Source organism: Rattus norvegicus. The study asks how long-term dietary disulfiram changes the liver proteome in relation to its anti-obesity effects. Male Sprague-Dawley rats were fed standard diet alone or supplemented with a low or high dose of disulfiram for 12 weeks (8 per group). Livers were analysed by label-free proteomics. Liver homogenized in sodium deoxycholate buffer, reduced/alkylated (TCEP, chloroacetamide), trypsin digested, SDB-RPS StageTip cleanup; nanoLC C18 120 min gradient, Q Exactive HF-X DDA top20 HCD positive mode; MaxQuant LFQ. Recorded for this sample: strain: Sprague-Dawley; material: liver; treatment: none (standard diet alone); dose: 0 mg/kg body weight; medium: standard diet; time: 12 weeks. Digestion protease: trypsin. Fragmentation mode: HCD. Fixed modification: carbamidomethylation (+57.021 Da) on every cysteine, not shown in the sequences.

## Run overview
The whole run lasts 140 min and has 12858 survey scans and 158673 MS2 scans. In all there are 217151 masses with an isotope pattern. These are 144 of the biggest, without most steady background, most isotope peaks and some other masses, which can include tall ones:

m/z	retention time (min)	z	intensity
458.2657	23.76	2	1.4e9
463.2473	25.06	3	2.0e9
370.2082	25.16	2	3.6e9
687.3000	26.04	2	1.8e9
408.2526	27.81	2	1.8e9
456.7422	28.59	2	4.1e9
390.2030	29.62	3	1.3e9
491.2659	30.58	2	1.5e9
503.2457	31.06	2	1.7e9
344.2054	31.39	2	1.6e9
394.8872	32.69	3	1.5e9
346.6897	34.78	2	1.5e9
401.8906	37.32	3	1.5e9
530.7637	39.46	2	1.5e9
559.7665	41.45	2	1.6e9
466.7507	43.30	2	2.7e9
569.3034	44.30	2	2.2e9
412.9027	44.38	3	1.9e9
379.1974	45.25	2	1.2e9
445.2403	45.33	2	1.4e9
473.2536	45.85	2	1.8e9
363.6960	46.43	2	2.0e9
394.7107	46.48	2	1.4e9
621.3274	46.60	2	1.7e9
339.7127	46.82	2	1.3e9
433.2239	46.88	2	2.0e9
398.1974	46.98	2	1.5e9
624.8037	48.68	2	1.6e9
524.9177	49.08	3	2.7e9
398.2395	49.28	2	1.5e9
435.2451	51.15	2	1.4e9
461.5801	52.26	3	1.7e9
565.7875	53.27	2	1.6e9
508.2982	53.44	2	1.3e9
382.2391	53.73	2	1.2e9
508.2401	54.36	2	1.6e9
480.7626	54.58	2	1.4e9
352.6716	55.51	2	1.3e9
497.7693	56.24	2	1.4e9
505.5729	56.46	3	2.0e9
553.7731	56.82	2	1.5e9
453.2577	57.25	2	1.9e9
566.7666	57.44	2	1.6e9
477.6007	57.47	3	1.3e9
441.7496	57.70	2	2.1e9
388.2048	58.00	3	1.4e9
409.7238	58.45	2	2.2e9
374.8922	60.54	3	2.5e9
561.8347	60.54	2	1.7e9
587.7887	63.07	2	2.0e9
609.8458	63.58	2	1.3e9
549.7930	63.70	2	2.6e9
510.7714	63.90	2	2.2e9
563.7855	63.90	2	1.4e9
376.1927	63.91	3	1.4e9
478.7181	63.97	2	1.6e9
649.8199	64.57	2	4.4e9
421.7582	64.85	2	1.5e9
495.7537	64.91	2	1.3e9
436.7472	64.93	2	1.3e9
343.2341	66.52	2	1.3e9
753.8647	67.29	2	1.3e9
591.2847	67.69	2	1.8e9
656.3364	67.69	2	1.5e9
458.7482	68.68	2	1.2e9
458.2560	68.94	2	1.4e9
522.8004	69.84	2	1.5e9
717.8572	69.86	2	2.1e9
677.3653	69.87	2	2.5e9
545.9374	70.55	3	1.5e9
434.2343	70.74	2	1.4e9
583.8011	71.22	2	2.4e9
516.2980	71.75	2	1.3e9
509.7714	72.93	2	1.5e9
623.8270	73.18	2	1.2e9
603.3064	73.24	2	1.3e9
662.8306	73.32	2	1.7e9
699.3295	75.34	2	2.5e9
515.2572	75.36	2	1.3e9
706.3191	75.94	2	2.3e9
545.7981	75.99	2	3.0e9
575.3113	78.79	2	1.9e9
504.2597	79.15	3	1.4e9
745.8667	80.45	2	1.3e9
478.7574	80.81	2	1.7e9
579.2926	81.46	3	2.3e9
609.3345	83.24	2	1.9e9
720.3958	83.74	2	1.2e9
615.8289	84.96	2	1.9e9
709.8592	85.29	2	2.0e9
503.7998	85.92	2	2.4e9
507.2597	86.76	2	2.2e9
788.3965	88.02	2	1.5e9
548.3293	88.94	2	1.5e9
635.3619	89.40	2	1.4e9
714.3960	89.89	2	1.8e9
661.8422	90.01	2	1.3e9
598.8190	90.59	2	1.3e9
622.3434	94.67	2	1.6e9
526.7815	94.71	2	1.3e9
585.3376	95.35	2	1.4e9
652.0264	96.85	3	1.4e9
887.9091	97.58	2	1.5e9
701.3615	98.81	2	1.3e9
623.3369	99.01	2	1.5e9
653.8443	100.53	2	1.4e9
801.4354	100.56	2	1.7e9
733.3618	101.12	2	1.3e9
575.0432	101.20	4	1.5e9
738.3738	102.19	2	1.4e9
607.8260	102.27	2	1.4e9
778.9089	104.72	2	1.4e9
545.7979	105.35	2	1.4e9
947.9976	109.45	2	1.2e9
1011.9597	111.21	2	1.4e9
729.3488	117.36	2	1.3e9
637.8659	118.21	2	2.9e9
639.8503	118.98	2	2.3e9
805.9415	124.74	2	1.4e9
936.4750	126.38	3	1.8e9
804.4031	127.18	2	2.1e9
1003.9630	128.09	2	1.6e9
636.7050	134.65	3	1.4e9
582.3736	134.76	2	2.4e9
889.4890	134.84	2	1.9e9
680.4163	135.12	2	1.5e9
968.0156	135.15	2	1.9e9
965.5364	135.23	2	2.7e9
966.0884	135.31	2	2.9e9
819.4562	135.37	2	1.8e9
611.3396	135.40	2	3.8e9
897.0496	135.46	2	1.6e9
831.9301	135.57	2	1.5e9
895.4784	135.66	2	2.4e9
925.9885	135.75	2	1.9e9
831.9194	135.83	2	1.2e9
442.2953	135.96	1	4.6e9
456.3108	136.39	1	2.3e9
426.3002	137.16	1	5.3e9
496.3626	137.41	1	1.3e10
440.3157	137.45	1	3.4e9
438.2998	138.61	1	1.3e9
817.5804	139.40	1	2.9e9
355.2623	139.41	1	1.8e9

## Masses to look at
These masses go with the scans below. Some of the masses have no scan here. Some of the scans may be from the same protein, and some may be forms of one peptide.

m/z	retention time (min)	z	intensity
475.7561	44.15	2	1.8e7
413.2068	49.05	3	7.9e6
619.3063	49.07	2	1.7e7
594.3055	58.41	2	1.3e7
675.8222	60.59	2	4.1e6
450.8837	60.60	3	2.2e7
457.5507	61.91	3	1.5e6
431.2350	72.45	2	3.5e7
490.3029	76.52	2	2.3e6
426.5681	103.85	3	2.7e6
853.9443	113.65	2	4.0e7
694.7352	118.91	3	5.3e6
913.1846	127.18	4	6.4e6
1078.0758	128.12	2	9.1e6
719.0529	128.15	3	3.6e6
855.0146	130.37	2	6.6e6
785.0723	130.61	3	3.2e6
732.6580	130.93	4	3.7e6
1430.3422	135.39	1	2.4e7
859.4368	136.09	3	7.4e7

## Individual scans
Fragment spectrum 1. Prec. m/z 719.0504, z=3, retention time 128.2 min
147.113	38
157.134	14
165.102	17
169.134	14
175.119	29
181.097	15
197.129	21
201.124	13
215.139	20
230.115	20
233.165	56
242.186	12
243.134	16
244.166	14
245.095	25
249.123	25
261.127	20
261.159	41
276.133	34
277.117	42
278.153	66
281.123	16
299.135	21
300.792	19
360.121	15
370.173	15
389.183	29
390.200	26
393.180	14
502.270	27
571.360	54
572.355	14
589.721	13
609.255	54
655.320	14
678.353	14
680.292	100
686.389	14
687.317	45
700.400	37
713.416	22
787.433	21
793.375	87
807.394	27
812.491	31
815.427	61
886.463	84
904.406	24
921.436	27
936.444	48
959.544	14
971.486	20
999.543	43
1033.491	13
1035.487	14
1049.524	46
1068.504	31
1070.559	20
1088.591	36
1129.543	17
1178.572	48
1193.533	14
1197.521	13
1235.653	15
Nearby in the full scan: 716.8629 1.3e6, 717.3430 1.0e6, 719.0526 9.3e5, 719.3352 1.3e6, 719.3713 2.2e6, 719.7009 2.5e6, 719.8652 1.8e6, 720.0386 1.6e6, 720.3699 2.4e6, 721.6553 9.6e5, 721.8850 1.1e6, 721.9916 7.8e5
Assignments:
175.12 y1
197.13 b2-CH4SO
261.13 b2
281.12 int. PSN-H2O
299.14 int. PSN
370.17 int. PSNA
389.18 b3
502.27 b4
571.36 y5
686.39 b6
700.40 y6
787.43 b7
815.43 y7
886.46 y8
999.54 y9
Leading candidate: M[Oxidation]LQLIATPSNALADEPVSIR
ID confidence: almost certain
Protein: Acyl-coenzyme A amino acid N-acyltransferase 2 (Acnat2, Q5FVR5)

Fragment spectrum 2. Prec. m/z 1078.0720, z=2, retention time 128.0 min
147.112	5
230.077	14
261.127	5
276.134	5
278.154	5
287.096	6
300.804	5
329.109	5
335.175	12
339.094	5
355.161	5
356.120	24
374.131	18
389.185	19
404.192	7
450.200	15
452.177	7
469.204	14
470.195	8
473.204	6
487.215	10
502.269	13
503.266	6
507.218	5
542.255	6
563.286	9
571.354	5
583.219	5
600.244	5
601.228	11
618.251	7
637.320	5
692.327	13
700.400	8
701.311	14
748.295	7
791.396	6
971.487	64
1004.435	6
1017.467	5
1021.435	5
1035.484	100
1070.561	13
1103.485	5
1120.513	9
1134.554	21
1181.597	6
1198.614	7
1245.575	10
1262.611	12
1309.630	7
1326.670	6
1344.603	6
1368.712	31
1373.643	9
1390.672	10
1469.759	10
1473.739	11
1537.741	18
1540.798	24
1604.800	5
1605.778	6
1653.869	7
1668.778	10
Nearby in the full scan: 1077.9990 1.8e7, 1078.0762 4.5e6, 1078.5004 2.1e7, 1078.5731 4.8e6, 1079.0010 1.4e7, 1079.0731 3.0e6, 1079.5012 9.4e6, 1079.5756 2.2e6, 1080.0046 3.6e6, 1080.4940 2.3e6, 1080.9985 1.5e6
The same neutral mass as scan 1, in a different charge state and at about the same time. Shared peaks include that scan's b2, b3, b4, y5 and y6.
Assignments:
261.13 b2
389.19 b3
502.27 b4
571.35 y5
700.40 y6
1368.71 y13
1469.76 y14
1540.80 y15
1653.87 y16
Leading candidate: M[Oxidation]LQLIATPSNALADEPVSIR
ID confidence: highly likely
Protein: Acyl-coenzyme A amino acid N-acyltransferase 2 (Acnat2, Q5FVR5)

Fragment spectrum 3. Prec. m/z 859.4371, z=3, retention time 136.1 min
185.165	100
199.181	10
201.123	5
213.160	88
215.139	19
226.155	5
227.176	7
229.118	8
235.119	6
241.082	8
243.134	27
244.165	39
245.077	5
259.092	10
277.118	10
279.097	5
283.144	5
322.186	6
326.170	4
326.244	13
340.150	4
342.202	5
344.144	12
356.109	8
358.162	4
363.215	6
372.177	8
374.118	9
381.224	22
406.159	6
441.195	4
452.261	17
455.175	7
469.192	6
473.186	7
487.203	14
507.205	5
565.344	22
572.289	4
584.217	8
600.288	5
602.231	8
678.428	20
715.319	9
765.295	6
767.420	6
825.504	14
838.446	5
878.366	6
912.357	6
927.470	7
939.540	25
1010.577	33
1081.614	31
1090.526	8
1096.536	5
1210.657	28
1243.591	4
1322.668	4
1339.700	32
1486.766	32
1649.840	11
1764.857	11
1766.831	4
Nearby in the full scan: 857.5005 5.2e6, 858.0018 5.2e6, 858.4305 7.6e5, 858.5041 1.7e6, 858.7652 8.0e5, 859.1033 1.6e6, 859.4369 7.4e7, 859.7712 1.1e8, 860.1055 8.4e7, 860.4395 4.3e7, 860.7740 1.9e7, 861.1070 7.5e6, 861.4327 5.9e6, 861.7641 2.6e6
Assignments:
185.17 a2
199.18 int. LL-CO
201.12 int. DL-CO
213.16 b2
215.14 int. LE-CO
226.16 y2-H2O
227.18 int. LL
229.12 int. DL
235.12 int. HP
241.08 int. EE-H2O
243.13 int. LE
244.17 y2
245.08 int. ED
259.09 int. EE
277.12 int. FE
279.10 int. DY
322.19 int. LAH
326.24 b3
340.15 int. EDL-H2O
344.14 int. DLD
356.11 int. EED-H2O
358.16 int. EDL
363.22 y3-H2O
372.18 int. LEE
374.12 int. EED
381.22 y3
406.16 int. FEE
452.26 y4
473.19 int. EDLD
487.20 int. LEED
507.21 int. DLDY
565.34 y5
678.43 y6
825.50 y7
927.47 b8
939.54 y8
1010.58 y9
1081.61 y10
1090.53 b9
1210.66 y11
1322.67 y12-NH3
1339.70 y12
1486.77 y13
1649.84 y14
1764.86 y15
Leading candidate: VLLEEDLDYFEEAANFLLAHPK
ID confidence: almost certain
Protein: Acyl-coenzyme A amino acid N-acyltransferase 2 (Acnat2, Q5FVR5)

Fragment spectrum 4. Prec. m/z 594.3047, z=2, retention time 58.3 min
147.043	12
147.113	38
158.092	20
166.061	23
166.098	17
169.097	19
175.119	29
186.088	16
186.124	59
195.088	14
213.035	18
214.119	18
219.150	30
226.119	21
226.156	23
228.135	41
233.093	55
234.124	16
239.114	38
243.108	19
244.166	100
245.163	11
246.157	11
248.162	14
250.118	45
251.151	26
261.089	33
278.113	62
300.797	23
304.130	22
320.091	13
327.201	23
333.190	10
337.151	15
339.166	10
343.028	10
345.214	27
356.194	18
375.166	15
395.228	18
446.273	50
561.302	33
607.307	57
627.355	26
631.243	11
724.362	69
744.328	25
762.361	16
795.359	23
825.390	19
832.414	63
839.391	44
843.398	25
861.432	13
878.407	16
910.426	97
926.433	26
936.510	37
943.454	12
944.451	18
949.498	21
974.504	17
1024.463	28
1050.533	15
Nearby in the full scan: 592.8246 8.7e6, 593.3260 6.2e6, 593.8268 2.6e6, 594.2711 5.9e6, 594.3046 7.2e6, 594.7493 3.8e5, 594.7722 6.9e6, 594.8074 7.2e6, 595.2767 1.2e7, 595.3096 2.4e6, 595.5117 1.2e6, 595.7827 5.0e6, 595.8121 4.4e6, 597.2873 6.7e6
Assignments:
147.11 y1
228.14 b2
248.16 y2
339.17 b3-NH3
356.19 b3
395.23 y3
607.31 y5
832.41 y7
943.45 y8-NH3
1024.46 b9-NH3
Leading candidate: LNQPQPDFTK
ID confidence: highly likely
Protein: Unconventional myosin-Id (Myo1d, Q63357)
Likely interfering peptide: YNADYDLSAR (2+), giving y1 175.12, y2 246.16, b2 278.11, y3 333.19, y4 446.27, y5 561.30, y6 724.36, y7 839.39, y8 910.43

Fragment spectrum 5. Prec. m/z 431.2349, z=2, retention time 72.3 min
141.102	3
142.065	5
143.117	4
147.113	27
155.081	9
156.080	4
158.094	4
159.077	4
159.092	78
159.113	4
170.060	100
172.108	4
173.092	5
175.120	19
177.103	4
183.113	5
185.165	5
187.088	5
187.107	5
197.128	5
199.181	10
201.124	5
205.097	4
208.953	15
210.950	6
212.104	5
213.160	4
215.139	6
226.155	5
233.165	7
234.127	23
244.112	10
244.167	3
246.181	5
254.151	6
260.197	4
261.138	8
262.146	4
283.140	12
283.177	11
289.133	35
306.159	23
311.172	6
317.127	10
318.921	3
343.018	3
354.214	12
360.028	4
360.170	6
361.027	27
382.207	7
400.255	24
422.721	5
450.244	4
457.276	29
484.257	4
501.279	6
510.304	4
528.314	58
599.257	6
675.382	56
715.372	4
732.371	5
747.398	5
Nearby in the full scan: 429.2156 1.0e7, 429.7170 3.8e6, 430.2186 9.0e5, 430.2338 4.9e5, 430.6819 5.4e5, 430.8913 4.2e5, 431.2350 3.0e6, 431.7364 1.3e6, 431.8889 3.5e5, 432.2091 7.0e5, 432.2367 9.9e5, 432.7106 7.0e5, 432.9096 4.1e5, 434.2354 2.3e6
Assignments:
147.11 y1
159.09 immonium W
212.10 int. GPG
246.18 y2
254.15 int. PGV
283.14 int. AGPG
306.16 a2
311.17 int. GPGV
400.26 y4
422.72 precursor-NH3²⁺
457.28 y5
528.31 y6
675.38 y7
Leading candidate: WFAGPGVK
ID confidence: almost certain
Protein: Acyl-coenzyme A amino acid N-acyltransferase 2 (Acnat2, Q5FVR5)

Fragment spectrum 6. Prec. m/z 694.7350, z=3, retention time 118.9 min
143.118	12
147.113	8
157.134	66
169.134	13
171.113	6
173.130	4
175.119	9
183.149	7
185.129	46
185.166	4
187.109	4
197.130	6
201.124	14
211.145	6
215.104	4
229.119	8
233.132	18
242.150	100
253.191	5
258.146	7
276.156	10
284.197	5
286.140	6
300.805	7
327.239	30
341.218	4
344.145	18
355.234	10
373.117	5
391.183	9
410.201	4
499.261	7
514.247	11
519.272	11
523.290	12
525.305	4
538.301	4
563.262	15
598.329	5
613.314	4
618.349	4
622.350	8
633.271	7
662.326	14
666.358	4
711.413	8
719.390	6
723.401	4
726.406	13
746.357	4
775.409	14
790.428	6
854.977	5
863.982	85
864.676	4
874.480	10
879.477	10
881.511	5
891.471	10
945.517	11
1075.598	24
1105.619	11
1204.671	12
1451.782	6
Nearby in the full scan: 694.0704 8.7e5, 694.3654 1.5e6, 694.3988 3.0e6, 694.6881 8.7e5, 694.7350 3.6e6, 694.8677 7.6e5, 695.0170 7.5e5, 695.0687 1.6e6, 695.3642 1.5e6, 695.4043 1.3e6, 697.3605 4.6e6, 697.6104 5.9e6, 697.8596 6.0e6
Assignments:
143.12 int. IG-CO
147.11 y1
157.13 a2
171.11 int. IG
173.13 int. VT-CO
183.15 int. LP-CO
185.13 b2
201.12 int. VT
211.15 int. LP
242.15 b3
258.15 y2-H2O
276.16 y2
284.20 int. IGL
327.24 a4
341.22 int. QIV
355.23 b4
391.18 y3
410.20 int. PPSQ
519.27 y4
523.29 int. PPSQI
525.31 int. PSQIV
618.35 y5
719.39 y6
723.40 y13²⁺
790.43 y7
854.98 y16-H2O²⁺
863.98 y16²⁺
891.47 y8
1105.62 y10
1204.67 y11
Leading candidate: AIGLPPSQIVTITATVKDEK isolated at M+1
ID confidence: almost certain
Protein: Acyl-coenzyme A amino acid N-acyltransferase 2 (Acnat2, Q5FVR5)

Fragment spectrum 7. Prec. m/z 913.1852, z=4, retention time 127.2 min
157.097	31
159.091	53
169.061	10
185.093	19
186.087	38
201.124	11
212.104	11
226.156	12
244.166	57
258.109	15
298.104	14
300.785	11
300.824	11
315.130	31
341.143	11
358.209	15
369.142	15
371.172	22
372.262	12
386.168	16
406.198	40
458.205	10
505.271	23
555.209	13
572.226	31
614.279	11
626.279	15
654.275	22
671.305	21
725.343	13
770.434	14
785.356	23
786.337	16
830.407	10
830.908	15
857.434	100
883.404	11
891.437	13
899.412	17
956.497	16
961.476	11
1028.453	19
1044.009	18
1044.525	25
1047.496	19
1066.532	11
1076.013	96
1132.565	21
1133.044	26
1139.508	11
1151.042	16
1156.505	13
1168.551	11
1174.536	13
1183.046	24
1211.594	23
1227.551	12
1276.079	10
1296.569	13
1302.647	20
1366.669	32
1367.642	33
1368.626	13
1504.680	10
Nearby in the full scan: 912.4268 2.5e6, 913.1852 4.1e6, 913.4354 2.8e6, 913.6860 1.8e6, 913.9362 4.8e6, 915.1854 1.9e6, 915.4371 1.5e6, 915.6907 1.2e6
Assignments:
157.10 int. VG
169.06 b2-NH3
186.09 b2
226.16 y2-H2O
244.17 y2
258.11 int. EQ
298.10 b3-NH3
315.13 b3
369.14 b4-NH3
372.26 y3
386.17 b4
555.21 b6-NH3
572.23 b6
654.28 b7-NH3
671.31 b7
786.34 b8
830.41 y14²⁺
830.91 y14²⁺ iso1
899.41 b9
961.48 y16²⁺
1028.45 b10
1044.01 y19-CH4SO²⁺
1047.50 y18²⁺
1076.01 y19²⁺
1132.57 y20²⁺
1156.51 b11
1211.59 y22²⁺
1227.55 b12
1296.57 b13-H2O
1366.67 y11
Leading candidate: ANEAGEVDLEQASALGGDYVGVHPM[Oxidation]GLFCCLKPK isolated at M+1
ID confidence: highly likely
Protein: Acyl-coenzyme A amino acid N-acyltransferase 2 (Acnat2, Q5FVR5)

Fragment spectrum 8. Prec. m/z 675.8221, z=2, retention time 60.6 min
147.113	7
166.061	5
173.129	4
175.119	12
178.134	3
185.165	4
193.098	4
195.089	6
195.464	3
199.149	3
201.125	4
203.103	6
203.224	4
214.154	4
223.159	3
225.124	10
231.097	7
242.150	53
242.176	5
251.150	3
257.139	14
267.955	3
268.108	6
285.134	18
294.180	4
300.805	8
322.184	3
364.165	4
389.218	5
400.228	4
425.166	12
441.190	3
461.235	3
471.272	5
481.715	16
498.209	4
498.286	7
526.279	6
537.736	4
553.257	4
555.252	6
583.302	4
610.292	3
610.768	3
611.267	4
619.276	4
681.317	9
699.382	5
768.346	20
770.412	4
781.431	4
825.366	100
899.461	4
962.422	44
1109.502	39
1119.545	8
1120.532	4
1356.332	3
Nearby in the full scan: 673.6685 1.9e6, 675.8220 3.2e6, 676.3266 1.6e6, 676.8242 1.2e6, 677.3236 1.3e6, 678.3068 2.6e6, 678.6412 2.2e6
Assignments:
175.12 y1
195.09 int. HG
214.15 a2
225.12 b2-NH3
242.15 b2
257.14 int. FH-CO
285.13 int. FH
322.18 y2
389.22 b3
481.72 y9²⁺
498.29 a4
526.28 b4
553.26 y4
555.25 y10²⁺
583.30 b5
610.77 y11-NH3²⁺
611.27 y11-NH3²⁺ iso1
619.28 y11²⁺
681.32 y6
768.35 y7
825.37 y8
962.42 y9
1109.50 y10
Leading candidate: IQFHGSGAACFR
ID confidence: almost certain
Protein: Acyl-coenzyme A amino acid N-acyltransferase 2 (Acnat2, Q5FVR5)

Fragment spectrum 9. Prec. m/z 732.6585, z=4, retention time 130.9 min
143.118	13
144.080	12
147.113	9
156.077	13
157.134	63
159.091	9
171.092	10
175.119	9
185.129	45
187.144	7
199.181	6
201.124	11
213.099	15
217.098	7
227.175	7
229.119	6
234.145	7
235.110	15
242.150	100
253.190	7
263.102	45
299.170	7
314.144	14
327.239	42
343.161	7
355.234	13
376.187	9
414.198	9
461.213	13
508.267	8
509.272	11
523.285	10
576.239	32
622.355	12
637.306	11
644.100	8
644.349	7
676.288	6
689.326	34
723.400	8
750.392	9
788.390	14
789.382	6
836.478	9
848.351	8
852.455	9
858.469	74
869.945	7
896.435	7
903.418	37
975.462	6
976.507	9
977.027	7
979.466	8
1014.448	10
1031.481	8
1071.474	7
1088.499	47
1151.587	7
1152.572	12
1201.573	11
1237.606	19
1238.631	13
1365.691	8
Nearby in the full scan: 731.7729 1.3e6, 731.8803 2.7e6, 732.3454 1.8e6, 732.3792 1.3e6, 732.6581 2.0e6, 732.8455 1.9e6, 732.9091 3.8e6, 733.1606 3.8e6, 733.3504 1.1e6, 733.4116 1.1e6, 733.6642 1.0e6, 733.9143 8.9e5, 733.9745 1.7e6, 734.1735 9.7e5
Assignments:
147.11 y1
157.13 a2
185.13 b2
234.15 y2
242.15 b3
327.24 a4
355.23 b4
509.27 y4
523.29 int. PPSQI
622.36 y5
858.47 y23³⁺
1237.61 y10
1365.69 y11
Leading candidate: AIGLPPSQIVTITATVKDEKENLFQSK
ID confidence: highly likely
Protein: Acyl-coenzyme A amino acid N-acyltransferase 2 (Acnat2, Q5FVR5)

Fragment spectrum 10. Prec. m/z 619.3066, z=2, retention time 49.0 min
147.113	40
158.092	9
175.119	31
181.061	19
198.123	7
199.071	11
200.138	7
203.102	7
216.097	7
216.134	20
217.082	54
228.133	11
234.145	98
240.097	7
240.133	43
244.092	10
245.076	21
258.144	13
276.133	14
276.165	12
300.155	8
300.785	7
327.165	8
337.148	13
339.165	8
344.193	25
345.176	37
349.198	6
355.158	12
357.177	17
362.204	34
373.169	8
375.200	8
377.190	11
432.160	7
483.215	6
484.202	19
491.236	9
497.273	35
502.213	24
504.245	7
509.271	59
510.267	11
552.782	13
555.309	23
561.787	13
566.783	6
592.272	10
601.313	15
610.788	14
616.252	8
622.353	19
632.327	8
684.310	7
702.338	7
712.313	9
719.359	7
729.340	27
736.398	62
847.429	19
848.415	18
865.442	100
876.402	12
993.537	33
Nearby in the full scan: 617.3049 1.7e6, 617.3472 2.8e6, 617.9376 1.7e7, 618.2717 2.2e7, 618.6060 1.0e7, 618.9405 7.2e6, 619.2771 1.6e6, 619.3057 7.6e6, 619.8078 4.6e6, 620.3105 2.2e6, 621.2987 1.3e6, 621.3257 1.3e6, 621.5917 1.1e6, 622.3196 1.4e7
Compared with scan 9, this peptide measures about 1690.01 Da lighter. Shared peaks include that scan's y1, y2, y4 and y5.
Assignments:
147.11 y1
200.14 int. NL-CO
216.10 int. QS
216.13 y2-H2O
217.08 a2
228.13 int. NL
234.15 y2
240.13 int. EK-H2O
244.09 int. EN
245.08 b2
258.14 int. EK
276.13 int. FQ
339.17 int. ENL-H2O
344.19 y3-H2O
345.18 a3
355.16 b3-H2O
357.18 int. ENL
362.20 y3
373.17 b3
375.20 int. NLF
484.20 b4-H2O
497.27 y8²⁺
502.21 b4
504.25 int. ENLF
509.27 y4
552.78 y9-H2O²⁺
561.79 y9²⁺
610.79 precursor-NH3²⁺
616.25 b5
622.35 y5
712.31 b6-NH3
719.36 y6-NH3
729.34 b6
736.40 y6
847.43 y7-H2O
848.42 y7-NH3
865.44 y7
876.40 b7
993.54 y8
Leading candidate: DEKENLFQSK
ID confidence: almost certain
Protein: Acyl-coenzyme A amino acid N-acyltransferase 2 (Acnat2, Q5FVR5)

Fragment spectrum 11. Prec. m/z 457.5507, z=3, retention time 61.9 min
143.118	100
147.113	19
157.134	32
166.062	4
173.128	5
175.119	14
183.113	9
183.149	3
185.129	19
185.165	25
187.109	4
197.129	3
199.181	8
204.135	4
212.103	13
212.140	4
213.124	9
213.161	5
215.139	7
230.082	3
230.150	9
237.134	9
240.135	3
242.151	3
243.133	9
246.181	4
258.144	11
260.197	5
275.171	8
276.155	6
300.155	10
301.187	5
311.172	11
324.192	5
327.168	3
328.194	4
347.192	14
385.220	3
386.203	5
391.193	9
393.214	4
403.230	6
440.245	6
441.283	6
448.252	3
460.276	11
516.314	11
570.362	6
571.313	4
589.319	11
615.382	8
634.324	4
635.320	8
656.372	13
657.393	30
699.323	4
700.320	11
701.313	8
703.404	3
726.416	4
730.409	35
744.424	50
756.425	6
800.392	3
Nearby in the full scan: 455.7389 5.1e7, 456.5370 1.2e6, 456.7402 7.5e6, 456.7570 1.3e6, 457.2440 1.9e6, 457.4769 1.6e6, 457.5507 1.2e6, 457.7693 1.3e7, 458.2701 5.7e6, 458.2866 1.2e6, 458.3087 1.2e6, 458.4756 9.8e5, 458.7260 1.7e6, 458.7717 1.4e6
Assignments: no assignments
Leading candidate: unassigned
A peptide near this m/z would explain some peaks: ALDVIQAGK (2+), giving y1 147.11, b2 185.13, y2 204.14, y3 275.17, b3 300.16, y4 403.23, y5 516.31, y6 615.38, y7 730.41

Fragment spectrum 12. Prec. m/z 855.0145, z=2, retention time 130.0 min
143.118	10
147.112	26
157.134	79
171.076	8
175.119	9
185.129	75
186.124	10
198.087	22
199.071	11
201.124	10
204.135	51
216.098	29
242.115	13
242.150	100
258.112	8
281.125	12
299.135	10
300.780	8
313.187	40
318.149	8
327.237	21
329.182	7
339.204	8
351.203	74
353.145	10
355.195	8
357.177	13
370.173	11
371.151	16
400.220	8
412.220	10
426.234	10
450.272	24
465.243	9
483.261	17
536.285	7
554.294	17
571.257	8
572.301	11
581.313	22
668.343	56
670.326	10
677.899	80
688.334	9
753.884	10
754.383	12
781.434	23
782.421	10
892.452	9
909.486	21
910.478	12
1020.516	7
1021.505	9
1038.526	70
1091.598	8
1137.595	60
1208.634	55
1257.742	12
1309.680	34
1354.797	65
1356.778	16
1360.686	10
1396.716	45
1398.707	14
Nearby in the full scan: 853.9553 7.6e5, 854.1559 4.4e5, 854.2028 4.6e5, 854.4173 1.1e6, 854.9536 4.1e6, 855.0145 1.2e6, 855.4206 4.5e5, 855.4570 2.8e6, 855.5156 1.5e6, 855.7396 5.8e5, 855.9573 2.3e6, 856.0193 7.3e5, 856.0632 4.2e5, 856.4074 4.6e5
Relative to scan 9, the neutral mass is about 1218.59 Da lighter. Recurring here: that scan's b2, b3 and y1.
Assignments:
147.11 y1
157.13 a2
185.13 b2
242.15 b3
329.18 int. SQI
426.23 int. PSQI
677.90 y13²⁺
1257.74 y12
1354.80 y13
Leading candidate: AIGLPPSQIVTITATVK
ID confidence: highly likely
Protein: Acyl-coenzyme A amino acid N-acyltransferase 2 (Acnat2, Q5FVR5)
Likely interfering peptide: ALQSTAVEQISMVFGK (2+), giving y2 204.14, b3 313.19, y3 351.20, b4 400.22, y4 450.27, b6 572.30, y5 581.31, y6 668.34, y8 909.49, y9 1038.53, y10 1137.60, y11 1208.63, y12 1309.68, y13 1396.72

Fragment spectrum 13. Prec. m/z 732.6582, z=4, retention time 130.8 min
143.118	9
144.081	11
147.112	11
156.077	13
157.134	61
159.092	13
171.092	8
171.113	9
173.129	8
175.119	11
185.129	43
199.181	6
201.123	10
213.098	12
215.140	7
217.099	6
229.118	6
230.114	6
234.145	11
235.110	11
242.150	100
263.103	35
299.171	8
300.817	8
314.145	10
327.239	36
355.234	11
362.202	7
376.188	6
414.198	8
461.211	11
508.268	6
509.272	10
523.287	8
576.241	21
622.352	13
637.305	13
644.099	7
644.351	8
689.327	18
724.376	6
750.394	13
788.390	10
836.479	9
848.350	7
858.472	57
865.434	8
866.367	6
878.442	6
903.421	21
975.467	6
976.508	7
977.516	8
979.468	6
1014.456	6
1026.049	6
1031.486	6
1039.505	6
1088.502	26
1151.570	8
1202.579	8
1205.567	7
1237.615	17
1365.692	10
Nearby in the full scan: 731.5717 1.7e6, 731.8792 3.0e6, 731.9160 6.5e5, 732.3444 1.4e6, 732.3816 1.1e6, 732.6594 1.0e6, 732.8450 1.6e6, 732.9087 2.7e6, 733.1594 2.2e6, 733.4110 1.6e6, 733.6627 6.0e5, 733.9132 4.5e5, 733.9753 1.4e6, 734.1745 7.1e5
The same precursor as scan 9 and at about the same time. Shared peaks include scan 9's b4, y1, y2, y4, y5, y10, y11 and y23³⁺.
Assignments:
143.12 int. IG-CO
147.11 y1
157.13 a2
171.11 int. IG
173.13 int. VT-CO
185.13 b2
201.12 int. VT
215.14 int. TI
234.15 y2
242.15 b3
327.24 a4
355.23 b4
362.20 y3
509.27 y4
523.29 int. PPSQI
622.35 y5
724.38 y12-NH3²⁺
858.47 y23³⁺
865.43 y7
976.51 y17²⁺
1026.05 y18²⁺
1237.62 y10
1365.69 y11
Leading candidate: AIGLPPSQIVTITATVKDEKENLFQSK
ID confidence: almost certain
Protein: Acyl-coenzyme A amino acid N-acyltransferase 2 (Acnat2, Q5FVR5)

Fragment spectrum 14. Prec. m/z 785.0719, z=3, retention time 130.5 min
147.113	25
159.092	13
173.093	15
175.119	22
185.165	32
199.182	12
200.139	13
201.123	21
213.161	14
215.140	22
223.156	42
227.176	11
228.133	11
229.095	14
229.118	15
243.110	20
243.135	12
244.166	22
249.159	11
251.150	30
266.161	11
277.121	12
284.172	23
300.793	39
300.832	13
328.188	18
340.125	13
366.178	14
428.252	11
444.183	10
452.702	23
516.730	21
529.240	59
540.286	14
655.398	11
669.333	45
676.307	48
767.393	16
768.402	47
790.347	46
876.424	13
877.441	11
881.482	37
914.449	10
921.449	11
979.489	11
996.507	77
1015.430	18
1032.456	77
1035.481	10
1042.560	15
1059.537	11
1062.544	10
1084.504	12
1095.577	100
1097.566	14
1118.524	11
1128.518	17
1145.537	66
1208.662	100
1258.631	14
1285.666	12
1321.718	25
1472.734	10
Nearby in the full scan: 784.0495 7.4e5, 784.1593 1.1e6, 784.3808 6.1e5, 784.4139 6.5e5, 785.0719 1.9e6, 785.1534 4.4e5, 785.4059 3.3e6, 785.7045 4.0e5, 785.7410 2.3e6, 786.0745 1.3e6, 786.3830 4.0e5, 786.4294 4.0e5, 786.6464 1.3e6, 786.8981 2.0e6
Assignments:
147.11 y1
185.17 int. IV-CO
199.18 int. II-CO
201.12 int. ID-CO
213.16 int. IV
223.16 a2
227.18 int. II
229.10 int. NN
229.12 int. ID
243.11 int. NQ
251.15 b2
266.16 y2-H2O
284.17 y2
328.19 int. IVD
366.18 b3
444.18 b7-NH3²⁺
452.70 b7²⁺
516.73 b8²⁺
529.24 b4
540.29 y4
669.33 y5
676.31 b5
768.40 y6
790.35 b6
881.48 y7
979.49 y8-NH3
996.51 y8
1015.43 b8-NH3
1032.46 b8
1095.58 y9
1128.52 b9-NH3
1145.54 b9
1208.66 y10
1258.63 b10
1472.73 b12
Leading candidate: HIDYFNNQIIVDLVEQQHK
ID confidence: almost certain
Protein: Unconventional myosin-Id (Myo1d, Q63357)

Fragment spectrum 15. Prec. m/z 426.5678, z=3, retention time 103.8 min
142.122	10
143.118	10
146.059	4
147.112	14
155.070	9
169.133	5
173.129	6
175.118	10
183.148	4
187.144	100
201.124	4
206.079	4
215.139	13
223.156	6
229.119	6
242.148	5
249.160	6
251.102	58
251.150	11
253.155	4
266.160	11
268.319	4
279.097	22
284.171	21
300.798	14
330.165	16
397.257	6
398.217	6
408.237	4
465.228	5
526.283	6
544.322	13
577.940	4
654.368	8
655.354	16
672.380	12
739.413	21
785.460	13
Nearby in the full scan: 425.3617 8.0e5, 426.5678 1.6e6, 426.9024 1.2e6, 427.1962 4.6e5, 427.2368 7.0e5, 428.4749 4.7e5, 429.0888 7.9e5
Assignments:
147.11 y1
187.14 a2
201.12 int. ID-CO
215.14 b2
223.16 int. LH-CO
229.12 int. ID
242.15 int. IQ
251.10 int. DY-CO
251.15 int. LH
266.16 y2-H2O
279.10 int. DY
284.17 y2
330.17 b3
397.26 y3
398.22 int. FLH
544.32 y4
655.35 y5-NH3
672.38 y5
785.46 y6
Leading candidate: TIDYIQFLHK
ID confidence: almost certain
Protein: Max-like protein X (Mlx, A2VCV8)

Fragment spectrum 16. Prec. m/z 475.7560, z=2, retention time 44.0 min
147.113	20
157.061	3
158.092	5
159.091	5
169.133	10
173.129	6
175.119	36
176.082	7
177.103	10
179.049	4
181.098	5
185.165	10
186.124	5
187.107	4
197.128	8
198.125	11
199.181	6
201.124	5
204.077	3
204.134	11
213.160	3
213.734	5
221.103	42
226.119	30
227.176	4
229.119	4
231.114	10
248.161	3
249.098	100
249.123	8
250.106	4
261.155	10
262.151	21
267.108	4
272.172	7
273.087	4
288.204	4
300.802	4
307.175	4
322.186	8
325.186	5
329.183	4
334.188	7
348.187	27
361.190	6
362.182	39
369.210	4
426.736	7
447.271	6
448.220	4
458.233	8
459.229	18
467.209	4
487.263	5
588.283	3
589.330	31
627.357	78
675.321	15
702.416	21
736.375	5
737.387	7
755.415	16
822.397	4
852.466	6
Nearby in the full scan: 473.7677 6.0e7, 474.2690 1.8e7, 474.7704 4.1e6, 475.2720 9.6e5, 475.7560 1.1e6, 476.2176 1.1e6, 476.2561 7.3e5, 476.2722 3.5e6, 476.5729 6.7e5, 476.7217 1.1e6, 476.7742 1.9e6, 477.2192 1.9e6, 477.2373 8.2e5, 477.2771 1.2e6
Assignments:
147.11 y1
186.12 y2-H2O
187.11 y2-NH3
199.18 int. LL-CO
204.13 y2
221.10 a2
227.18 int. LL
249.10 b2
261.16 y3
329.18 int. LQS
334.19 a3
348.19 y4
362.18 b3
589.33 y6
702.42 y7
Leading candidate: [Gln->pyro-Glu]-QHLLQSGGK
ID confidence: almost certain
Protein: Acyl-coenzyme A amino acid N-acyltransferase 2 (Acnat2, Q5FVR5)

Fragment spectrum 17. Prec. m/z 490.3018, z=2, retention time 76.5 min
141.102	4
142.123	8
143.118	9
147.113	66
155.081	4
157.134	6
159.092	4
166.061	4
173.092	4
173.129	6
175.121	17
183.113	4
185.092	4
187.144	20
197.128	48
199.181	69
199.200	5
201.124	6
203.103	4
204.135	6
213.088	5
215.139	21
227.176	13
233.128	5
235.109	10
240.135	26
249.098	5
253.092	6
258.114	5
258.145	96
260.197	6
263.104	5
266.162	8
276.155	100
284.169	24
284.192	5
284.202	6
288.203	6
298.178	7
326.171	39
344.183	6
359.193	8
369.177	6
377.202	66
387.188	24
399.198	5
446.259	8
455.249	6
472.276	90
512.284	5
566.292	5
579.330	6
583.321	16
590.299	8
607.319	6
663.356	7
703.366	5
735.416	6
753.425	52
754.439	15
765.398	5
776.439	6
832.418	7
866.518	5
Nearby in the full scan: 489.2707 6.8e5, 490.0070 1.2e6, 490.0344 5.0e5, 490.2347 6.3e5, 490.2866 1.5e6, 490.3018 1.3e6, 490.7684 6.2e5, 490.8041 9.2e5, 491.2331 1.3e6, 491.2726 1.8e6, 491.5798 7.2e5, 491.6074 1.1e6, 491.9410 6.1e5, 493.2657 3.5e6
Assignments:
147.11 y1
199.18 a2
227.18 b2
266.16 y2-H2O
284.17 y2
284.19 b3
399.20 y3
512.28 y4
566.29 y5-NH3
583.32 y5
735.42 y7-H2O
753.43 y7
866.52 y8
Leading candidate: LIGLALDHK
ID confidence: almost certain
Protein: Solute carrier family 43, member 1 (Slc43a1, A0A8I6A4J7)

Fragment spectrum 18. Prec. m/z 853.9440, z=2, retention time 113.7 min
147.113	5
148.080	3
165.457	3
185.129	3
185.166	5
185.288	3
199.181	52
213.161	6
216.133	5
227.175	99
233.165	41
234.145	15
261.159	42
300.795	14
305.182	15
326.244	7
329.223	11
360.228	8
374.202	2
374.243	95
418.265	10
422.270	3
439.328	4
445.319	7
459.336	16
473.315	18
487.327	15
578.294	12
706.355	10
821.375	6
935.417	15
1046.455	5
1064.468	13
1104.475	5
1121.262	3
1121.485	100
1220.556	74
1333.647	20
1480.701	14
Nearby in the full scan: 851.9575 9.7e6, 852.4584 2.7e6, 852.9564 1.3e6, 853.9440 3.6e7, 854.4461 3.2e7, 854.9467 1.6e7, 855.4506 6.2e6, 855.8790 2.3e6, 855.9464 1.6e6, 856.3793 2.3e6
Assignments:
147.11 y1
185.13 int. LA
185.17 int. IV-CO
199.18 a2
213.16 int. IV
216.13 y2-H2O
227.18 b2
233.17 int. LF-CO
234.15 y2
261.16 int. LF
305.18 y3
360.23 int. FIV
374.24 b3
418.27 y4
459.34 a4
473.32 int. LFIV
487.33 b4
578.29 y5
706.36 y6
821.38 y7
935.42 y8
1046.46 y9-H2O
1064.47 y9
1121.49 y10
1220.56 y11
1333.65 y12
1480.70 y13
Leading candidate: ILFIVGENDQCLASK
ID confidence: almost certain
Protein: Acyl-coenzyme A amino acid N-acyltransferase 2 (Acnat2, Q5FVR5)

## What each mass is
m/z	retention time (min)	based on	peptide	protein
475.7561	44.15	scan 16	[Gln->pyro-Glu]-QHLLQSGGK	Acnat2
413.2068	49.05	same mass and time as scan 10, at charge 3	DEKENLFQSK	Acnat2
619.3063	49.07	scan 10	DEKENLFQSK	Acnat2
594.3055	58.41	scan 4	LNQPQPDFTK	Myo1d
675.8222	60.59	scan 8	IQFHGSGAACFR	Acnat2
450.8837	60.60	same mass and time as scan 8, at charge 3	IQFHGSGAACFR	Acnat2
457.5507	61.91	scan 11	unknown	-
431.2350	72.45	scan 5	WFAGPGVK	Acnat2
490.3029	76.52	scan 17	LIGLALDHK	Slc43a1
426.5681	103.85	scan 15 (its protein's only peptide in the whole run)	TIDYIQFLHK	Mlx (rests on one peptide)
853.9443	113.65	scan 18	ILFIVGENDQCLASK	Acnat2
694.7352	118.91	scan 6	AIGLPPSQIVTITATVKDEK isolated at M+1	Acnat2
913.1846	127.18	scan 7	ANEAGEVDLEQASALGGDYVGVHPM[Oxidation]GLFCCLKPK isolated at M+1	Acnat2
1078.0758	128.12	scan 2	M[Oxidation]LQLIATPSNALADEPVSIR	Acnat2
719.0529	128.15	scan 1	M[Oxidation]LQLIATPSNALADEPVSIR	Acnat2
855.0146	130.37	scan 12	AIGLPPSQIVTITATVK	Acnat2
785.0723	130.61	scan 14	HIDYFNNQIIVDLVEQQHK	Myo1d
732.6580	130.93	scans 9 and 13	AIGLPPSQIVTITATVKDEKENLFQSK	Acnat2
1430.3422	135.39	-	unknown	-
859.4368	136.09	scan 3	VLLEEDLDYFEEAANFLLAHPK	Acnat2

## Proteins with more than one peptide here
- Scans 1, 2, 3, 5, 6, 7, 8, 9, 10, 12, 13, 16 and 18: 11 peptides of Acyl-coenzyme A amino acid N-acyltransferase 2 (Acnat2, Q5FVR5). These scans cover residues 1-47, 52-85, 130-137, 201-222, 284-295, 319-333 and 409-417 of its 418 residues.
- Scans 4 and 14: 2 peptides of Unconventional myosin-Id (Myo1d, Q63357). These scans cover residues 432-450 and 985-994 of its 1006 residues.